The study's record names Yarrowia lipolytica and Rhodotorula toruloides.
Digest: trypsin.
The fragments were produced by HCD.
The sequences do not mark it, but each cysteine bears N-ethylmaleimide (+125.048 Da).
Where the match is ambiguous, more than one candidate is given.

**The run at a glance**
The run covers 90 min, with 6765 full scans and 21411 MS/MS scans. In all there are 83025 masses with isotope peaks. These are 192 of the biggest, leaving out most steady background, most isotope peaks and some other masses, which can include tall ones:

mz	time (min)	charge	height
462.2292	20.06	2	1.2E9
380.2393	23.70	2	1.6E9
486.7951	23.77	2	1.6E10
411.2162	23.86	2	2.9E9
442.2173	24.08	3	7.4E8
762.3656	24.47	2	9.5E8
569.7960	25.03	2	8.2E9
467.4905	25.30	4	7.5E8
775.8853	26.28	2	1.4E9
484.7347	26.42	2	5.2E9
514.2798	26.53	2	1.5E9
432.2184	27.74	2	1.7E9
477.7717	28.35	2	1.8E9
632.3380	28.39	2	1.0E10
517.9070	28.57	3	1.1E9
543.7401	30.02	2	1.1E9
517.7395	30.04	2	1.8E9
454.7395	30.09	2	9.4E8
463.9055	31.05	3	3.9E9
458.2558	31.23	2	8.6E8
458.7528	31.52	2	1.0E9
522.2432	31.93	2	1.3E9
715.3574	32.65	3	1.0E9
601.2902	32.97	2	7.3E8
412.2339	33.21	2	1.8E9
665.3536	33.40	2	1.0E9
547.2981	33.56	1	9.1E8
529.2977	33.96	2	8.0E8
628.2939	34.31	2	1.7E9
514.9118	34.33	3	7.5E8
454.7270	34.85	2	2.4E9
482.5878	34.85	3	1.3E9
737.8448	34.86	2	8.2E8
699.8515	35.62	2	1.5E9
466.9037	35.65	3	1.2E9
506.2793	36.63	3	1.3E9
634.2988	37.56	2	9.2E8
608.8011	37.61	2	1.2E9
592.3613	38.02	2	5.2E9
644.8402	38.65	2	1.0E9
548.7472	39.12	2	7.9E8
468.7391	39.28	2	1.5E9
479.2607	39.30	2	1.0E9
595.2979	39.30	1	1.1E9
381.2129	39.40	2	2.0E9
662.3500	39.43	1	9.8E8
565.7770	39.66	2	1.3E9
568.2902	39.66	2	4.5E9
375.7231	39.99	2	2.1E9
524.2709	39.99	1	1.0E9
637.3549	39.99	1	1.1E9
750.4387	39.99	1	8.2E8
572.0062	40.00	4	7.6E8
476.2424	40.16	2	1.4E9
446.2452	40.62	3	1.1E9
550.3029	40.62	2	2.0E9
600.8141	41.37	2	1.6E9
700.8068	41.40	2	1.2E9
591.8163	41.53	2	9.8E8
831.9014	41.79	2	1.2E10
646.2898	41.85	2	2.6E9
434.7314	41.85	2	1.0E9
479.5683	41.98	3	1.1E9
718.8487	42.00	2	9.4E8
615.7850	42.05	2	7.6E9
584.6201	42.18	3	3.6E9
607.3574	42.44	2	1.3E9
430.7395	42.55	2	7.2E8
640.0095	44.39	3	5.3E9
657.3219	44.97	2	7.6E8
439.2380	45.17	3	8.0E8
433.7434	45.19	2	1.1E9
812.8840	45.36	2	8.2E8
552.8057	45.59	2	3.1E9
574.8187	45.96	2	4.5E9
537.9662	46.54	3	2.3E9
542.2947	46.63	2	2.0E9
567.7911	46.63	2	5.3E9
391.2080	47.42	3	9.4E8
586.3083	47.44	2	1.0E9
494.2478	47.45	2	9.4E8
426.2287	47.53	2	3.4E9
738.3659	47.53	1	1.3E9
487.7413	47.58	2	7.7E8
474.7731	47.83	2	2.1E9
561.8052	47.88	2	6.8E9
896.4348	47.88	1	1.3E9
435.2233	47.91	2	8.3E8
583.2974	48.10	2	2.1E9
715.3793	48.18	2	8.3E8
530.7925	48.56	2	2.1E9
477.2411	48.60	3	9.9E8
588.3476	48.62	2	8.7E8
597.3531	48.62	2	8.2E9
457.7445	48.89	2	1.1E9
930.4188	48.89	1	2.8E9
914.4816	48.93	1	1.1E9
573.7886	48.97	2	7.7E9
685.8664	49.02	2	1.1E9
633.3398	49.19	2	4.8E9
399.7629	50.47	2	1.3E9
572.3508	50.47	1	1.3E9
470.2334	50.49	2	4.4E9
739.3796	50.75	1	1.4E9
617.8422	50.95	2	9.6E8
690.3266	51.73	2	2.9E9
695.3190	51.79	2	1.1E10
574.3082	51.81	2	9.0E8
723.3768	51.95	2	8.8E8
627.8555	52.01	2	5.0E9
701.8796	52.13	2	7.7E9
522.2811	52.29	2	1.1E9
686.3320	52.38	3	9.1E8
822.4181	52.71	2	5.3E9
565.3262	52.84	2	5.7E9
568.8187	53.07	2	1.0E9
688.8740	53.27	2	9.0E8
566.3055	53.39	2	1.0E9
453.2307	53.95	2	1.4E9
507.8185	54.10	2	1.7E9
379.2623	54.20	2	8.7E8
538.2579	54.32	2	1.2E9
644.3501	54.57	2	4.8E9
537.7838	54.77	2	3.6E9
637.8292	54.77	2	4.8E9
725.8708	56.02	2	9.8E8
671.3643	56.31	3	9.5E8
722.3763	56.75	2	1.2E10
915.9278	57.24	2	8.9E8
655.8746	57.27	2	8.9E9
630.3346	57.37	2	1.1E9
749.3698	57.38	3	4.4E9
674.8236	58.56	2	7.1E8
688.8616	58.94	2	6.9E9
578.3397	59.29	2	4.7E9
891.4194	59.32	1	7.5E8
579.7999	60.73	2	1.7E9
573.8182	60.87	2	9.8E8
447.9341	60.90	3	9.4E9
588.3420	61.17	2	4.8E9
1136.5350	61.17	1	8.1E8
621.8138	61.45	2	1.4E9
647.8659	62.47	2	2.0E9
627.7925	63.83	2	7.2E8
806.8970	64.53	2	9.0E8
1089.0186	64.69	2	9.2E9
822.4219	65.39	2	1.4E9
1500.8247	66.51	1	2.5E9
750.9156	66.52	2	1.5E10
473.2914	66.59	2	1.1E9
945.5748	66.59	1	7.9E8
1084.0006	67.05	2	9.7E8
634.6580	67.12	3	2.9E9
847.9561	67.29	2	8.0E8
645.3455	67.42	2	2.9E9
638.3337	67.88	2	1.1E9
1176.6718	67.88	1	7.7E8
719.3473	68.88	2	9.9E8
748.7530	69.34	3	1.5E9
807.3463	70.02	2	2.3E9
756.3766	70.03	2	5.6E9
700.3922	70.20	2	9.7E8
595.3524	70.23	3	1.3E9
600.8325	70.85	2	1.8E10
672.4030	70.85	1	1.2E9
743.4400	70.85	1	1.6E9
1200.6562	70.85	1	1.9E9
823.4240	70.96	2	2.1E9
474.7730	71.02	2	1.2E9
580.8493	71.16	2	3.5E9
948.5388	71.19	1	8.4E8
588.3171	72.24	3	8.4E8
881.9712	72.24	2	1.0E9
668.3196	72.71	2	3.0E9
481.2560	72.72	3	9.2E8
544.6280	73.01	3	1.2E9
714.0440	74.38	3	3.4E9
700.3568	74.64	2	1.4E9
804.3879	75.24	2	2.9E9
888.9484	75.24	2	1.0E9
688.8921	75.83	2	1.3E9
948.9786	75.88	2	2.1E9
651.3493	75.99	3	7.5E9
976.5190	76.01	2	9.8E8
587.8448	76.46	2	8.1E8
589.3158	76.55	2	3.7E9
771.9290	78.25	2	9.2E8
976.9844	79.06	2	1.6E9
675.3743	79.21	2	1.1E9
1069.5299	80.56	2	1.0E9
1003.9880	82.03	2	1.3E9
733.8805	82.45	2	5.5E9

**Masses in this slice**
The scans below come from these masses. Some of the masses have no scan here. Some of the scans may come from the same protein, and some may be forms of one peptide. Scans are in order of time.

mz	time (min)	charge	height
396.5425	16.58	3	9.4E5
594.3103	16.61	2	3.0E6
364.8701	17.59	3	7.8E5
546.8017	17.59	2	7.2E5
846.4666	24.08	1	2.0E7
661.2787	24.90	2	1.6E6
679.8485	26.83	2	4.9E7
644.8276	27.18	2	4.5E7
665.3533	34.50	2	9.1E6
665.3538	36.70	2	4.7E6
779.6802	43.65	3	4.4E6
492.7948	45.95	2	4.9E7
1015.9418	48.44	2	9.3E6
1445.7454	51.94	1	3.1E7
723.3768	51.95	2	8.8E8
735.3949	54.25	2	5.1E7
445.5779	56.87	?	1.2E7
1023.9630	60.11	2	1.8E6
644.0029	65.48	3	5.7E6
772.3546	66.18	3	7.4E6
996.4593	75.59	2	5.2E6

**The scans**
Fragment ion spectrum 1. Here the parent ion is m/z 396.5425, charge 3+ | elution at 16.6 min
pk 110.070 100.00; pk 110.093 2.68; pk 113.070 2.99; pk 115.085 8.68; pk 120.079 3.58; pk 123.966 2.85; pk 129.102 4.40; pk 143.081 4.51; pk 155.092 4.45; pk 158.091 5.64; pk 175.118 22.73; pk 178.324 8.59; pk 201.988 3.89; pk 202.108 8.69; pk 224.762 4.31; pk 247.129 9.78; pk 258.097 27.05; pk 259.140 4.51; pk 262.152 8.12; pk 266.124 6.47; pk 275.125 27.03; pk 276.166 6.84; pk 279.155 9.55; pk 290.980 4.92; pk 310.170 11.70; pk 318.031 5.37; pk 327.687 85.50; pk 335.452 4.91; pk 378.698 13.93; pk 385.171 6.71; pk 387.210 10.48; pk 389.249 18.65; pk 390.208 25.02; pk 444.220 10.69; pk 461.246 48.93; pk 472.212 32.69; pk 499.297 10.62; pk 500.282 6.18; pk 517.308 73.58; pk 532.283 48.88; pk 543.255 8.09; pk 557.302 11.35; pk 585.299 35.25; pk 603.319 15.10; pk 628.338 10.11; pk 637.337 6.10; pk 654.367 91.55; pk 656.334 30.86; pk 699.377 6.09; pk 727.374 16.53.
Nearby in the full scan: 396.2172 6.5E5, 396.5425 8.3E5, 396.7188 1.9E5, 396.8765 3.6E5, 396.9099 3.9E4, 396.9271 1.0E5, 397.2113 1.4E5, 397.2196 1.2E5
Possible identities:
  GREELAAAQSR [very strong]
Peaks accounted for:
461.246	y4
532.283	y5
585.299	b5
472.212	b4
656.334	b6
390.208	y3
175.118	y1
727.374	b7
603.319	y6
557.302	a5
444.220	y4-NH3
628.338	a6
262.152	y2
699.377	y7-NH3
158.091	y1-NH3

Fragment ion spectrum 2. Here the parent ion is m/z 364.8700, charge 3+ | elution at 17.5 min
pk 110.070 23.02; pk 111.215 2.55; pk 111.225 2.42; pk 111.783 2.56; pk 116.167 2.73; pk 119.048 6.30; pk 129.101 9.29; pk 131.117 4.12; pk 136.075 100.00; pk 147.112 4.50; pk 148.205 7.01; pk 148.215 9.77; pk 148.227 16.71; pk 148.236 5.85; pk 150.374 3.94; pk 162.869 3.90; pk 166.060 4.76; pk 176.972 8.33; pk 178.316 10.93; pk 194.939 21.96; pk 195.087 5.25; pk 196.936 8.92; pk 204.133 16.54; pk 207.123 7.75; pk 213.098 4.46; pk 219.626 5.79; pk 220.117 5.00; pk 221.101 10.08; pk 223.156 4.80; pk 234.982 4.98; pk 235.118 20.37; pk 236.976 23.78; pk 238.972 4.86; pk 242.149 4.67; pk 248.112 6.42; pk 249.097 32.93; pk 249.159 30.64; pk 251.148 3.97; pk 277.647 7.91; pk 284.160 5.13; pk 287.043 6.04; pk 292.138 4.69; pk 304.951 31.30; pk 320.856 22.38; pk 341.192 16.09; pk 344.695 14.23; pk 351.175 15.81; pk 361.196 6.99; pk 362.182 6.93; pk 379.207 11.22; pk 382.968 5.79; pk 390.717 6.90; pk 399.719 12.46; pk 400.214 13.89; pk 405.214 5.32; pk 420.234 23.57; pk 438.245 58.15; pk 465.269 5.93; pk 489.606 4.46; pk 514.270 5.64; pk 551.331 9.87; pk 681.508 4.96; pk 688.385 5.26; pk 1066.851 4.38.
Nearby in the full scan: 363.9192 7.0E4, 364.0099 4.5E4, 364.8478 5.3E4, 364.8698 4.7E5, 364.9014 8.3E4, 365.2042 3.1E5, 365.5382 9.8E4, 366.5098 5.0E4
Possible identities:
  YIQHIPHGK [very strong]
Peaks accounted for:
136.075	immonium Y
438.245	y4
249.159	a2
420.234	y4-H2O
110.070	immonium H
235.118	int(PH)
204.133	y2
341.192	y3
344.695	y6++
400.214	y7-NH3++
379.207	int(IQH)
551.331	y5
129.101	y1-H2O
207.123	int(PH-CO)
465.269	y8++
219.626	y4++
405.214	b3
688.385	y6
195.087	int(HG)
223.156	int(HI-CO)
292.138	int(PHG)
242.149	int(IQ)
147.112	y1
251.148	int(HI)

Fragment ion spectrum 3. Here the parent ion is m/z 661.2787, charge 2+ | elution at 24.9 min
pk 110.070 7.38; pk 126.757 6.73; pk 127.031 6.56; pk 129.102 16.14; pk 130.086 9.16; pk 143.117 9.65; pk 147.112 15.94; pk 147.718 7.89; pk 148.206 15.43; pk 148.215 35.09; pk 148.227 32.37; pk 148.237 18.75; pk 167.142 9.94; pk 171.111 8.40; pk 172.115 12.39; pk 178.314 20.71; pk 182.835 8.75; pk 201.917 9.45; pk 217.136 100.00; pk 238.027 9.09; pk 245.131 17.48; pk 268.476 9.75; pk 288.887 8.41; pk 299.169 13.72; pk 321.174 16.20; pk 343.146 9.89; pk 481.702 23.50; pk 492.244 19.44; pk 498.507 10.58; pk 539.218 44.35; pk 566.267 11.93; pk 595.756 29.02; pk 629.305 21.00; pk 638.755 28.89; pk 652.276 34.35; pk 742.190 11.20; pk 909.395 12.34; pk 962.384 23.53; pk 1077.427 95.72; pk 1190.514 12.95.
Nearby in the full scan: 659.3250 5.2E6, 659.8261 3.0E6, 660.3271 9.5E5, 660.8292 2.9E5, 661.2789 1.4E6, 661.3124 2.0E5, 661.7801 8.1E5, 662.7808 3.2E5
Possible identities: unknown

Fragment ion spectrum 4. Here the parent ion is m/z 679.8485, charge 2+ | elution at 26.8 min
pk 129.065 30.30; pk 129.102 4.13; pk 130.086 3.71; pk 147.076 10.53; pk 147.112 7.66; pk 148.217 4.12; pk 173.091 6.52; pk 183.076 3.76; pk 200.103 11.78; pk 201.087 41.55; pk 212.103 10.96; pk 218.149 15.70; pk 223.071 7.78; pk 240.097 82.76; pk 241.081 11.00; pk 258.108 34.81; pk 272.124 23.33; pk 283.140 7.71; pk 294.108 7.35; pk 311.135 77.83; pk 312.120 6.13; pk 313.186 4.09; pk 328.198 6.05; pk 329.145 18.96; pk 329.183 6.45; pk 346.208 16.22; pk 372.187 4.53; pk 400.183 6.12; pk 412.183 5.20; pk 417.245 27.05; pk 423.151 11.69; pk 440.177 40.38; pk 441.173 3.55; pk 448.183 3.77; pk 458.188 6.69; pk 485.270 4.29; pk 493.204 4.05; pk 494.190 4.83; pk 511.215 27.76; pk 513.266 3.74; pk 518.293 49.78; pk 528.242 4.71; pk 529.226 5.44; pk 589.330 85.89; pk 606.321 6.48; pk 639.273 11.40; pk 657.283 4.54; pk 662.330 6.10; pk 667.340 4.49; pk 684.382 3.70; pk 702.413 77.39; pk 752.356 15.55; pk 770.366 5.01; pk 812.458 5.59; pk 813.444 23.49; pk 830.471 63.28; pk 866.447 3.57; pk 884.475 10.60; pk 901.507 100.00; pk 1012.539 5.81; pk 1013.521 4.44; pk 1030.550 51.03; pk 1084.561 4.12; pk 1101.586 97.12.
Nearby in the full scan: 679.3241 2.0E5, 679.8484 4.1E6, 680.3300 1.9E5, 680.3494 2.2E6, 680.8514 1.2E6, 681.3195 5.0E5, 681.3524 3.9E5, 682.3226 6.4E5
Possible identities:
  EQAEAQLATAQAK [very strong]
Peaks accounted for:
901.507	y9
1101.586	y11
589.330	y6
240.097	b2-H2O
311.135	b3-H2O
702.413	y7
830.471	y8
1030.550	y10
518.293	y5
201.087	int(AE)
440.177	b4-H2O
258.108	b2
511.215	b5-H2O
417.245	y4
813.444	y8-NH3
272.124	int(AEA)
329.145	b3
346.208	y3
218.149	y2
752.356	b7-H2O
200.103	int(QA)
639.273	b6-H2O
241.081	b2-NH3
884.475	y9-NH3
147.112	y1
458.188	b4
173.091	int(AT)
606.321	y12-H2O++
329.183	y3-NH3
312.120	b3-NH3
400.183	int(QAEA)
328.198	y3-H2O
1012.539	y10-H2O
812.458	y8-H2O
529.226	b5
770.366	b7
657.283	b6
372.187	int(ATAQ)
1013.521	y10-NH3
129.102	y1-H2O
1084.561	y11-NH3
313.186	int(AQL)
183.076	int(AE-H2O)
130.086	y1-NH3

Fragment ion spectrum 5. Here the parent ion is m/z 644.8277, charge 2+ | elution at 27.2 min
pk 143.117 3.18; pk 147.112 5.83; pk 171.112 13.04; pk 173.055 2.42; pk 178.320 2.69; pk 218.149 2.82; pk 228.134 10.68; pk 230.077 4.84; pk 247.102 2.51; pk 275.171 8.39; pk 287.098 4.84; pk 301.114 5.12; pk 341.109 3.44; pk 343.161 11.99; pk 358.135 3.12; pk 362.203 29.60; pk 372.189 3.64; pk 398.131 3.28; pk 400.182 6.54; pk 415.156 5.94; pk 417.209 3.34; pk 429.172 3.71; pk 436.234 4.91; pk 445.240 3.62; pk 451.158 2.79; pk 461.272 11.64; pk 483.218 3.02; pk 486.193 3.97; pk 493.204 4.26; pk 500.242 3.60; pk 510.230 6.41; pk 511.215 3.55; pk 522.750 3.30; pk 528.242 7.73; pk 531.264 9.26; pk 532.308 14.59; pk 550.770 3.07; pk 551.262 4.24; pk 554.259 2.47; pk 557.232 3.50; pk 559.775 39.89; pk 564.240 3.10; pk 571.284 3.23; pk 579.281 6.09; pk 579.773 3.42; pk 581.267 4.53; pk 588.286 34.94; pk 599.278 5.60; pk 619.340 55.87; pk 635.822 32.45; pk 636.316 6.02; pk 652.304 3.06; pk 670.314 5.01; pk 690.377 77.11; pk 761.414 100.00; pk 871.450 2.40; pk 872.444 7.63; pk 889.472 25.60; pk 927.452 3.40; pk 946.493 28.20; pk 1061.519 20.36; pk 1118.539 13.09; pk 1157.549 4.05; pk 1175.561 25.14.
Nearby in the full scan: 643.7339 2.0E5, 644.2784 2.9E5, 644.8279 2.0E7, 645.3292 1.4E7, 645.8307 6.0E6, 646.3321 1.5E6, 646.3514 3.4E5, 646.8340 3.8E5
Possible identities:
  LGGN(+0.98)GQAASAVSGAK [very strong]
Peaks accounted for:
761.414	y9
690.377	y8
619.340	y7
559.775	y13++
588.286	y14++
635.822	prec-H2O++
362.203	y4
946.493	y11
889.472	y10
1175.561	y14
1061.519	y12
532.308	y6
1118.539	y13
171.112	b2
343.161	b4
461.272	y5
228.134	b3
531.264	y12++
275.171	y3
528.242	b6
872.444	y10-NH3
400.182	b5
510.230	b6-H2O
579.281	y14-H2O++
636.316	prec-NH3++
147.112	y1
599.278	b7
301.114	int(N(+0.98)GQ)
670.314	b8
436.234	y10-H2O++
287.098	int(GGN(+0.98)G)
230.077	int(GGN(+0.98))
581.267	b7-H2O
551.262	y13-NH3++
1157.549	y14-H2O
372.189	a5
445.240	y10++
500.242	a6
511.215	b6-NH3
579.773	y14-NH3++
927.452	b11
522.750	y12-NH3++
571.284	a7
143.117	a2
358.135	int(GN(+0.98)GQ)
550.770	y13-H2O++
652.304	b8-H2O
218.149	y2
173.055	int(GN(+0.98))

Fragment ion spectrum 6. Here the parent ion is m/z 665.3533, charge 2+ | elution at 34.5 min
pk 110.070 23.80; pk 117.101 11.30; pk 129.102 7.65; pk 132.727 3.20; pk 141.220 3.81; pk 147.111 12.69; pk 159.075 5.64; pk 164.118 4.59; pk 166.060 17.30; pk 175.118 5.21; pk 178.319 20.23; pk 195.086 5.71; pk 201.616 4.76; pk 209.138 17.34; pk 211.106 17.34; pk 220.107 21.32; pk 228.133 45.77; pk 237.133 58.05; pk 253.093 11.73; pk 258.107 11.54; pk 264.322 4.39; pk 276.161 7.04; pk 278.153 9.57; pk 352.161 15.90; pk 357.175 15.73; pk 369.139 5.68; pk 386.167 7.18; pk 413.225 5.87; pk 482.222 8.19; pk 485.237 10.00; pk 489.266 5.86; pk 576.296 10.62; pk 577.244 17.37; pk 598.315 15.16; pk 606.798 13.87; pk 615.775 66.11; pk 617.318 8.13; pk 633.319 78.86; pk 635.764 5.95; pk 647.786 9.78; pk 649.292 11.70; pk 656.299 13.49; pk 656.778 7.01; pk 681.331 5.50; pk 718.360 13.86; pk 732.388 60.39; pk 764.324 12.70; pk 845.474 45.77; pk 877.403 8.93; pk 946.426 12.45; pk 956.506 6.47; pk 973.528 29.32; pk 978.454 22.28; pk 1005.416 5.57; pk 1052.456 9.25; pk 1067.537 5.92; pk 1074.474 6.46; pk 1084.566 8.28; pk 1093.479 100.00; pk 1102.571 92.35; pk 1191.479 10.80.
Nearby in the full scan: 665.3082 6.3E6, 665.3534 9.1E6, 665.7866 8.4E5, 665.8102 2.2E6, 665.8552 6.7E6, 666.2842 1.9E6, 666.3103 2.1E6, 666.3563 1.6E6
Possible identities:
  VQEQLVGSGGVEK [very strong]
Peaks accounted for:
1102.571	y11
633.319	y7
732.388	y8
228.133	b2
845.474	y9
973.528	y10
211.106	b2-NH3
357.175	b3
598.315	b5
147.111	y1
258.107	int(QE)
576.296	y6
485.237	b4
1084.566	y11-H2O
129.102	y1-H2O
386.167	int(QEQ)
956.506	y10-NH3
489.266	y5

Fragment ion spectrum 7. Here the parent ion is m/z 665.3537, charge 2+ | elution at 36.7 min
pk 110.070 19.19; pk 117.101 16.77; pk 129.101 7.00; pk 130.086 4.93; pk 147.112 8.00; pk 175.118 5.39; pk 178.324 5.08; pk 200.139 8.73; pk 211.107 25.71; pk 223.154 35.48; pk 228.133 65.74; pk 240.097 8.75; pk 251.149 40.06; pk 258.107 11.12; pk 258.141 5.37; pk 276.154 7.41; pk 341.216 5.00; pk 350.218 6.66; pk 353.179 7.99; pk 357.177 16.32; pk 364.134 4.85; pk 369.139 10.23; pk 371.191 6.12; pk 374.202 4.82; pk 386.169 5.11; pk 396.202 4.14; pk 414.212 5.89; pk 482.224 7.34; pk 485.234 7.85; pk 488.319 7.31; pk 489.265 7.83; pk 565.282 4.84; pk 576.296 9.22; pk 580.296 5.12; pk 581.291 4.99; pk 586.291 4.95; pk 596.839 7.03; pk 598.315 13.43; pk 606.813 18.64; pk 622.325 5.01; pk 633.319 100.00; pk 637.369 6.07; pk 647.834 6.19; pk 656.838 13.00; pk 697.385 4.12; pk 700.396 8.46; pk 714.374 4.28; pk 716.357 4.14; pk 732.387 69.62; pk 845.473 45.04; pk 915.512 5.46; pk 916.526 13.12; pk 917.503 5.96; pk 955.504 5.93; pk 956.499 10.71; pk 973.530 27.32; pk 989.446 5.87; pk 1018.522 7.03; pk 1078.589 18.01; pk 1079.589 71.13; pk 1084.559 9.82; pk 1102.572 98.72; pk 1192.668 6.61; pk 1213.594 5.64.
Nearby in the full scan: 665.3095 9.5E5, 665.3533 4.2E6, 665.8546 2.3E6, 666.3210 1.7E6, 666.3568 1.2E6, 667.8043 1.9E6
The same precursor as scan 6, but 2 min later. Shared peaks include that scan's y1, y5, y6, y7, y8, y9, y10 and y11.
Possible identities:
  VQEQLVGSGGVEK [very strong]
Peaks accounted for:
633.319	y7
1102.572	y11
732.387	y8
228.133	b2
845.473	y9
973.530	y10
211.107	b2-NH3
606.813	y12-H2O++
357.177	b3
598.315	b5
656.838	prec-NH3++
258.107	int(QE)
956.499	y10-NH3
1084.559	y11-H2O
576.296	y6
240.097	int(QE-H2O)
200.139	a2
147.112	y1
353.179	int(EQL-H2O)
485.234	b4
489.265	y5
276.154	y2
129.101	y1-H2O
371.191	int(EQL)
1213.594	y12-NH3
258.141	y2-H2O
341.216	int(QLV)
581.291	b5-NH3
130.086	y1-NH3
714.374	y8-H2O
697.385	b6

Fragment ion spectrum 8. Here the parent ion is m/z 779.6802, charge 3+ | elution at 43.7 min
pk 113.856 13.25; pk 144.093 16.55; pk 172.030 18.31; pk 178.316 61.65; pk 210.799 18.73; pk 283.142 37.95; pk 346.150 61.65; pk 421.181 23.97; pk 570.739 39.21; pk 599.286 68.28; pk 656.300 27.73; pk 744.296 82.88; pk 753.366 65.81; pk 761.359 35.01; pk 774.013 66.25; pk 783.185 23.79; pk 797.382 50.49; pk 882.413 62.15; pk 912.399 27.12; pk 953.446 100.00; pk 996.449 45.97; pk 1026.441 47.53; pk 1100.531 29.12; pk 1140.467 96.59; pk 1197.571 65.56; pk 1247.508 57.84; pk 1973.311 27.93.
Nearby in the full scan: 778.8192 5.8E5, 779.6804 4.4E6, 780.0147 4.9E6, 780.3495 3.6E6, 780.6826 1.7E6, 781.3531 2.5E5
Possible identities:
  (-17.03)-QPHPADDPANNPFAEGGHETPR [strong]
Peaks accounted for:
953.446	y9
1140.467	b11
744.296	b7
599.286	y11++
774.013	prec-NH3+++
753.366	y7
1197.571	y11
882.413	y8
346.150	b3
797.382	y15++
1026.441	b10
996.449	y19++
570.739	b11++
283.142	int(PAN)
1100.531	y10
656.300	y12++
912.399	b9
421.181	b8++

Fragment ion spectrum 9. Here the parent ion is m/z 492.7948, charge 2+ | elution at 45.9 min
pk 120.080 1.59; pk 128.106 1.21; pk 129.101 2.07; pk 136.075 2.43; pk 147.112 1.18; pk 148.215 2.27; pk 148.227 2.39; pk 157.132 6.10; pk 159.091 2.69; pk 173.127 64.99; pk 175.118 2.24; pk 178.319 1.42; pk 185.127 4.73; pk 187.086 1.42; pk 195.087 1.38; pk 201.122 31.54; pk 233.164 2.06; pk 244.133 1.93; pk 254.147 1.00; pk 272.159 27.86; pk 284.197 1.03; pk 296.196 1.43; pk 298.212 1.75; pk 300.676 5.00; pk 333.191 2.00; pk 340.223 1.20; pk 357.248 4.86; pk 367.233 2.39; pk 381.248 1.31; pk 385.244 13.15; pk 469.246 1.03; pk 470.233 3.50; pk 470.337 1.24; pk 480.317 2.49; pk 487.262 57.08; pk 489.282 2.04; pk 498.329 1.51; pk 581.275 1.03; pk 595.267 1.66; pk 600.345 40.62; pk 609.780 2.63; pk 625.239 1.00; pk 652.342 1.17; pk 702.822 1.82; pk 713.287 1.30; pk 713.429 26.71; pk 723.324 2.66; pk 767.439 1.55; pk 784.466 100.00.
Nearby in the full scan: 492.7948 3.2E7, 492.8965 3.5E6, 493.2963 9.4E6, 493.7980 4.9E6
Possible identities:
  TVAILPTNR [very strong]
Peaks accounted for:
784.466	y7
173.127	a2
487.262	y4
600.345	y5
201.122	b2
272.159	b3
713.429	y6
385.244	b4
157.132	int(AI-CO)
300.676	y5++
357.248	a4
185.127	int(AI)
470.233	y4-NH3
480.317	b5-H2O
367.233	b4-H2O
175.118	y1
244.133	y4++
298.212	int(AIL)
767.439	y7-NH3
498.329	b5
284.197	int(VAI)
469.246	y4-H2O
254.147	b3-H2O

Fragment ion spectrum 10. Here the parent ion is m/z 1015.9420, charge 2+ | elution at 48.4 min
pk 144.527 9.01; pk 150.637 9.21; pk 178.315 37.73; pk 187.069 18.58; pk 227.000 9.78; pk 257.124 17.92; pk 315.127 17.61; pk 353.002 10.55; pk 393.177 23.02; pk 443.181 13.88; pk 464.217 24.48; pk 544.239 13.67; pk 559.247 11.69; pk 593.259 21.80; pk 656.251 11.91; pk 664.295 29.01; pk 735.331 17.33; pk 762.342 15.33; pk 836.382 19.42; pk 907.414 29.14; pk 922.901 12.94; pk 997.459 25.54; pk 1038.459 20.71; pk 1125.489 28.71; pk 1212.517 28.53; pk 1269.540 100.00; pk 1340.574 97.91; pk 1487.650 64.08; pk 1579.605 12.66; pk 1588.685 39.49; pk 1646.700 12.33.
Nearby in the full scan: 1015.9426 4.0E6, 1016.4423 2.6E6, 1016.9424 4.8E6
Possible identities:
  GEQQTFAGSSM(+15.99)ATAAEACK at M+2 [weak]
Peaks accounted for:
187.069	b2
315.127	b3
762.342	b7
443.181	b4
544.239	b5

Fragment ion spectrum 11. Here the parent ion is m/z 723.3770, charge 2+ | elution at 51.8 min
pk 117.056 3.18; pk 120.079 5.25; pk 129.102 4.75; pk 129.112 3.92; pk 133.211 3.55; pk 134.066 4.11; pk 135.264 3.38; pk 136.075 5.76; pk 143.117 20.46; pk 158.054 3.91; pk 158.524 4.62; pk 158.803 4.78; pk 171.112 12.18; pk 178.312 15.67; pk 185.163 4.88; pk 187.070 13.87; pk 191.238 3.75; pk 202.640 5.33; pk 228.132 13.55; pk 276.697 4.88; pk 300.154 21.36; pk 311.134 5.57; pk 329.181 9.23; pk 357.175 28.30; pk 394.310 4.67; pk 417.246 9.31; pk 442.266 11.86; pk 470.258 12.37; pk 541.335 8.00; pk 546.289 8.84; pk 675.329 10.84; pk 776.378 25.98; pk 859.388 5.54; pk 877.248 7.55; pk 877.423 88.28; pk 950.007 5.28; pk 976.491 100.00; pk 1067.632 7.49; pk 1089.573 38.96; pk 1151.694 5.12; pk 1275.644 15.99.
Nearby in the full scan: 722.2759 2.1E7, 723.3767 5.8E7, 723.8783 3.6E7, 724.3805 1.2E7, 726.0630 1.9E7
Possible identities:
  GLGEIVTTEEQAAK [very strong]
Peaks accounted for:
976.491	y9
877.423	y8
1089.573	y10
357.175	b4
776.378	y7
300.154	int(LGE)
143.117	a2
1275.644	y12
187.070	int(GE)
228.132	b3
470.258	b5
171.112	b2
442.266	a5
675.329	y6
417.246	y4
329.181	a4
546.289	y5
129.102	y1-H2O

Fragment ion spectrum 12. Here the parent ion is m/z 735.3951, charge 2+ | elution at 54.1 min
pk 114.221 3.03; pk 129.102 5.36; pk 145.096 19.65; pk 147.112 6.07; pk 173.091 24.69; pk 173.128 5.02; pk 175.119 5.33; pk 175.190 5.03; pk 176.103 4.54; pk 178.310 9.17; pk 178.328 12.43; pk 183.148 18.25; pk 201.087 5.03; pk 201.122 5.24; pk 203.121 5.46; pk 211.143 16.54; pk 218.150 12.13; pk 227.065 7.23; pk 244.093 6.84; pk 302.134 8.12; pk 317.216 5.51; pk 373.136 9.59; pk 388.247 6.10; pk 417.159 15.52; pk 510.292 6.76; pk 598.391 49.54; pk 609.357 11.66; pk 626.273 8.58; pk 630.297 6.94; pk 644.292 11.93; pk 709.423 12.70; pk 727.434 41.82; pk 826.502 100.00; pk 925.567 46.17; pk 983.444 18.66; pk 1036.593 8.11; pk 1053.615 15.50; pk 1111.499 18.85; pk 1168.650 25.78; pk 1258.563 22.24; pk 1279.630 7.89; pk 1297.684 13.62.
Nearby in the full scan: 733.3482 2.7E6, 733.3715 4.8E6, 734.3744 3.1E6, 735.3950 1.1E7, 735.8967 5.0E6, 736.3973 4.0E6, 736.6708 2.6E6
Possible identities:
  TAEDQVVEPLAVAK [very strong]
Peaks accounted for:
826.502	y8
598.391	y6
925.567	y9
727.434	y7
1168.650	y11
173.091	b2
145.096	a2
183.148	int(PL-CO)
211.143	int(PL)
417.159	b4
1053.615	y10
1297.684	y12
709.423	y7-H2O
218.150	y2
644.292	b6
373.136	int(EDQ)
626.273	b6-H2O
302.134	b3
1036.593	y10-NH3
244.093	int(DQ)
388.247	y4
147.112	y1
317.216	y3
129.102	y1-H2O
201.122	y2-NH3
201.087	int(AE)

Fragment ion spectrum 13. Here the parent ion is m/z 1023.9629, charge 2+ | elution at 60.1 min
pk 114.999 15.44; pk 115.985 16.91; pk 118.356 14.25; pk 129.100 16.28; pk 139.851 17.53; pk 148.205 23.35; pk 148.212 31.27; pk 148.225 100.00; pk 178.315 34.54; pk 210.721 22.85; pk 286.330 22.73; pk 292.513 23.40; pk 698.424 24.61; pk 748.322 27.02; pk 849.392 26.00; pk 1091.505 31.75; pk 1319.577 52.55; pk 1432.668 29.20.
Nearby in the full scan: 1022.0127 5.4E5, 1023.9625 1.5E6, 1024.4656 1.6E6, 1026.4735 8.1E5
Possible identities:
  DGSGVGAALCAQAAQAM(+15.99)EQK [weak]
Peaks accounted for:
1319.577	y11
1091.505	y10
1432.668	y12

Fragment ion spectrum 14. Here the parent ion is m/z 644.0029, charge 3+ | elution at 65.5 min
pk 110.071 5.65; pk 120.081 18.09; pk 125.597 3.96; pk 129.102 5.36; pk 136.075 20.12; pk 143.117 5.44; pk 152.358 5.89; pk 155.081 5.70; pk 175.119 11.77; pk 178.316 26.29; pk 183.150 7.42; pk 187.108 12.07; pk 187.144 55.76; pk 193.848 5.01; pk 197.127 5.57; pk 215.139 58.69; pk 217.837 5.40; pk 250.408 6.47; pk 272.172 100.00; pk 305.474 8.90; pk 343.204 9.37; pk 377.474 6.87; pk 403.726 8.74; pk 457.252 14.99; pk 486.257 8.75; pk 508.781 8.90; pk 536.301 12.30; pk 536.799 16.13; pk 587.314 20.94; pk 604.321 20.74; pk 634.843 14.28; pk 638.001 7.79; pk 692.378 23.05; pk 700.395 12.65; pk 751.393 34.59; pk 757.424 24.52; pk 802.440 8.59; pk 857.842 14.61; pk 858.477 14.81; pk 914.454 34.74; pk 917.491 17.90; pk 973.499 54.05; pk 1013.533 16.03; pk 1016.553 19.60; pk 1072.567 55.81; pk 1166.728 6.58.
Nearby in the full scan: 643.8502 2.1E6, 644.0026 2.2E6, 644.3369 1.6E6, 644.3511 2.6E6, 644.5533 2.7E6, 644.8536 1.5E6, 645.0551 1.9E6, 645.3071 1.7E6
Possible identities:
  LLHAQEPQVYFFNAPR [very strong]
Peaks accounted for:
272.172	y2
914.454	y7
751.393	y6
692.378	b6
604.321	y5
136.075	immonium Y
1016.553	b9
120.081	immonium F
917.491	b8
1013.533	y8
457.252	y4
175.119	y1
343.204	y3
508.781	b9++
638.001	prec-H2O+++
110.071	immonium H
Looks chimeric with: TLVDTGLSLDPR (2+), giving b2 215.139, y5 587.314, y6 700.395, y7 757.424, y9 973.499, y10 1072.567

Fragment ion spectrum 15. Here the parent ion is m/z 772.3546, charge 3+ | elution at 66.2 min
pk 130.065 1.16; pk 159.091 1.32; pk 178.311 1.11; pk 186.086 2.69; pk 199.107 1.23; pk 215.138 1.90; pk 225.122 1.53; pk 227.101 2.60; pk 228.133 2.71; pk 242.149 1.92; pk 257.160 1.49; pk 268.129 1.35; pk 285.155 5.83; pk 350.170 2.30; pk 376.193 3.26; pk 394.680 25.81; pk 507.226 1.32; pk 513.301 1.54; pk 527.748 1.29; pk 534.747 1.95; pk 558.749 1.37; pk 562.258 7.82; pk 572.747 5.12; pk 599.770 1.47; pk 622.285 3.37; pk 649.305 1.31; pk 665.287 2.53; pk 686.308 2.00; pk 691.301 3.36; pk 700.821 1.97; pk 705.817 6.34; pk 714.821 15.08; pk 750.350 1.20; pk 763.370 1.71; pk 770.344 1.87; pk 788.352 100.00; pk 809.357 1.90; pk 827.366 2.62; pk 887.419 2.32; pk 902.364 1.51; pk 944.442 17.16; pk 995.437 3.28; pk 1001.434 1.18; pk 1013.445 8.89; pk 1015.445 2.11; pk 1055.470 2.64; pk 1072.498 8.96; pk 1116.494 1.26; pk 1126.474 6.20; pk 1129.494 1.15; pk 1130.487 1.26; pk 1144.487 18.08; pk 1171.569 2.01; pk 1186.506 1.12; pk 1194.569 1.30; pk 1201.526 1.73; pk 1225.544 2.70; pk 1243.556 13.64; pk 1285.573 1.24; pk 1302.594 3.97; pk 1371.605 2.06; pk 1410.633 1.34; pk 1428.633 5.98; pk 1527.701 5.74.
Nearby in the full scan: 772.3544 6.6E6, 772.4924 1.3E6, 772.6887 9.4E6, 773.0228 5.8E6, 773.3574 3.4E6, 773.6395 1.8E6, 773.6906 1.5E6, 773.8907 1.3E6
Possible identities:
  EIGAGHDFWMVQGVPEGEGSGR [strong]
Peaks accounted for:
788.352	y8
394.680	y8++
1144.487	b10
944.442	y10
714.821	b13++
1243.556	b11
1072.498	y11
1013.445	b9
562.258	y6
705.817	b13-H2O++
1126.474	b10-H2O
1428.633	b13
285.155	int(VQG)
1527.701	b14
572.747	b10++
622.285	b11++
691.301	y7
995.437	b9-H2O
376.193	y4
228.133	int(VQ)
1225.544	b11-H2O
186.086	int(QG)
1055.470	y11-NH3
827.366	b8
227.101	int(PE)
887.419	y9
1371.605	b12
1171.569	y12
686.308	b12++
242.149	int(IGA)
809.357	b8-H2O
215.138	a2
770.344	y8-H2O
225.122	b2-H2O
1410.633	b13-H2O
507.226	b9++
159.091	immonium W
527.748	y11-H2O++
1116.494	a10
1285.573	y13-NH3
199.107	int(PE-CO)

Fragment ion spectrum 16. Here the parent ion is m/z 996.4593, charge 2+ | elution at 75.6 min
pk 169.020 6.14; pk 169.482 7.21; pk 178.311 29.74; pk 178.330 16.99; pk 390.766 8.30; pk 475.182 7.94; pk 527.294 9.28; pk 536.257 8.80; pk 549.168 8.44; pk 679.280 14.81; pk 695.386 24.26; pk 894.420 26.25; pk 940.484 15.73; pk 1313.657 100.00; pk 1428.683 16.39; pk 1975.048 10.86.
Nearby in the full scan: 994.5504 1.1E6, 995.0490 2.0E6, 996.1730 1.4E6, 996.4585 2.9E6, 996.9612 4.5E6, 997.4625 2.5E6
Possible identities:
  FGPDFDPFESSAPAPSAPR [strong]
Peaks accounted for:
1313.657	y13
894.420	y17++
695.386	y7
1428.683	y14
940.484	y10
679.280	b6
527.294	y5
475.182	int(PDFD)

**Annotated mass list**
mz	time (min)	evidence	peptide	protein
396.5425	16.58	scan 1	GREELAAAQSR	BY PROTMAP: gi|342320215|gb|EGU12157.1| Proteophosphoglycan 5 [Rhodotorula glutinis ATCC 204091] (A0A0K3CMY0)
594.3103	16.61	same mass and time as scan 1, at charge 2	GREELAAAQSR	BY PROTMAP: gi|342320215|gb|EGU12157.1| Proteophosphoglycan 5 [Rhodotorula glutinis ATCC 204091] (A0A0K3CMY0)
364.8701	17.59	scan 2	YIQHIPHGK	Phosphotransferase (A0A0K3CNU2)
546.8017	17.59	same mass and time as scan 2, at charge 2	YIQHIPHGK	Phosphotransferase (A0A0K3CNU2)
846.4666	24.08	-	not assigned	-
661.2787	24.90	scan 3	not assigned	-
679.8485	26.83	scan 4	EQAEAQLATAQAK	BY PROTMAP: gi|342320215|gb|EGU12157.1| Proteophosphoglycan 5 [Rhodotorula glutinis ATCC 204091] (A0A0K3CMY0)
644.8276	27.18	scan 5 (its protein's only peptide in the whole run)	LGGN(+0.98)GQAASAVSGAK	RRM domain-containing protein (A0A2T0A3G0) (rests on one peptide)
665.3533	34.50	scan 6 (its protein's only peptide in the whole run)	VQEQLVGSGGVEK	3'(2'),5'-bisphosphate nucleotidase (A0A0K3CNG3) (rests on one peptide)
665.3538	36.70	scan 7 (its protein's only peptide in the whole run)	VQEQLVGSGGVEK	3'(2'),5'-bisphosphate nucleotidase (A0A0K3CNG3) (rests on one peptide)
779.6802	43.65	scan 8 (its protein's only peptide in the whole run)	(-17.03)-QPHPADDPANNPFAEGGHETPR	BY PROTMAP: gi|472582612|gb|EMS20290.1| E3 ubiquitin-protein ligase RNF115/126 [Rhodosporidium toruloides NP11] (A0A0K3CEG4) (rests on one peptide)
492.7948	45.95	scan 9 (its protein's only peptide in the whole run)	TVAILPTNR	Lysophospholipase NTE1 (A0A0K3CEY8) (rests on one peptide)
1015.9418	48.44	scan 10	GEQQTFAGSSM(+15.99)ATAAEACK at M+2 (uncertain)	Mitochondrial genome maintenance protein MGM101 (A0A2T0AGH4), if the peptide is right
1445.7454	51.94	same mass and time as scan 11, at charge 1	GLGEIVTTEEQAAK	Mitochondrial genome maintenance protein MGM101 (A0A2T0AGH4)
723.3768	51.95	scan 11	GLGEIVTTEEQAAK	Mitochondrial genome maintenance protein MGM101 (A0A2T0AGH4)
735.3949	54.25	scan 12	TAEDQVVEPLAVAK	Probable electron transfer flavoprotein subunit beta (A0A061BBX0)
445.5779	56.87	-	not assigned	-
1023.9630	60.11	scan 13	DGSGVGAALCAQAAQAM(+15.99)EQK (uncertain)	Phosphotransferase (A0A0K3CNU2), if the peptide is right
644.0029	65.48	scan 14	LLHAQEPQVYFFNAPR	Protein phosphatase (A0A2T0A7V8)
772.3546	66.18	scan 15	EIGAGHDFWMVQGVPEGEGSGR	Protein phosphatase (A0A2T0A7V8)
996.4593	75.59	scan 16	FGPDFDPFESSAPAPSAPR	Mitochondrial genome maintenance protein MGM101 (A0A2T0AGH4)

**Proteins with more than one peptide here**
- Scans 1 and 4: 2 peptides of BY PROTMAP: gi|342320215|gb|EGU12157.1| Proteophosphoglycan 5 [Rhodotorula glutinis ATCC 204091] (FGENESH: predicted gene_11.172, A0A0K3CMY0). These scans cover residues 276-288 and 755-765 of its 1021 residues.
- Scans 11 and 16: 2 peptides of Mitochondrial genome maintenance protein MGM101 (AAT19DRAFT_12508, A0A2T0AGH4). These scans cover residues 42-60 and 148-161 of its 311 residues. Scan 10 may belong here too.
- Scans 14 and 15: 2 peptides of Protein phosphatase (AAT19DRAFT_15654, A0A2T0A7V8). These scans cover residues 119-140 and 279-294 of its 445 residues.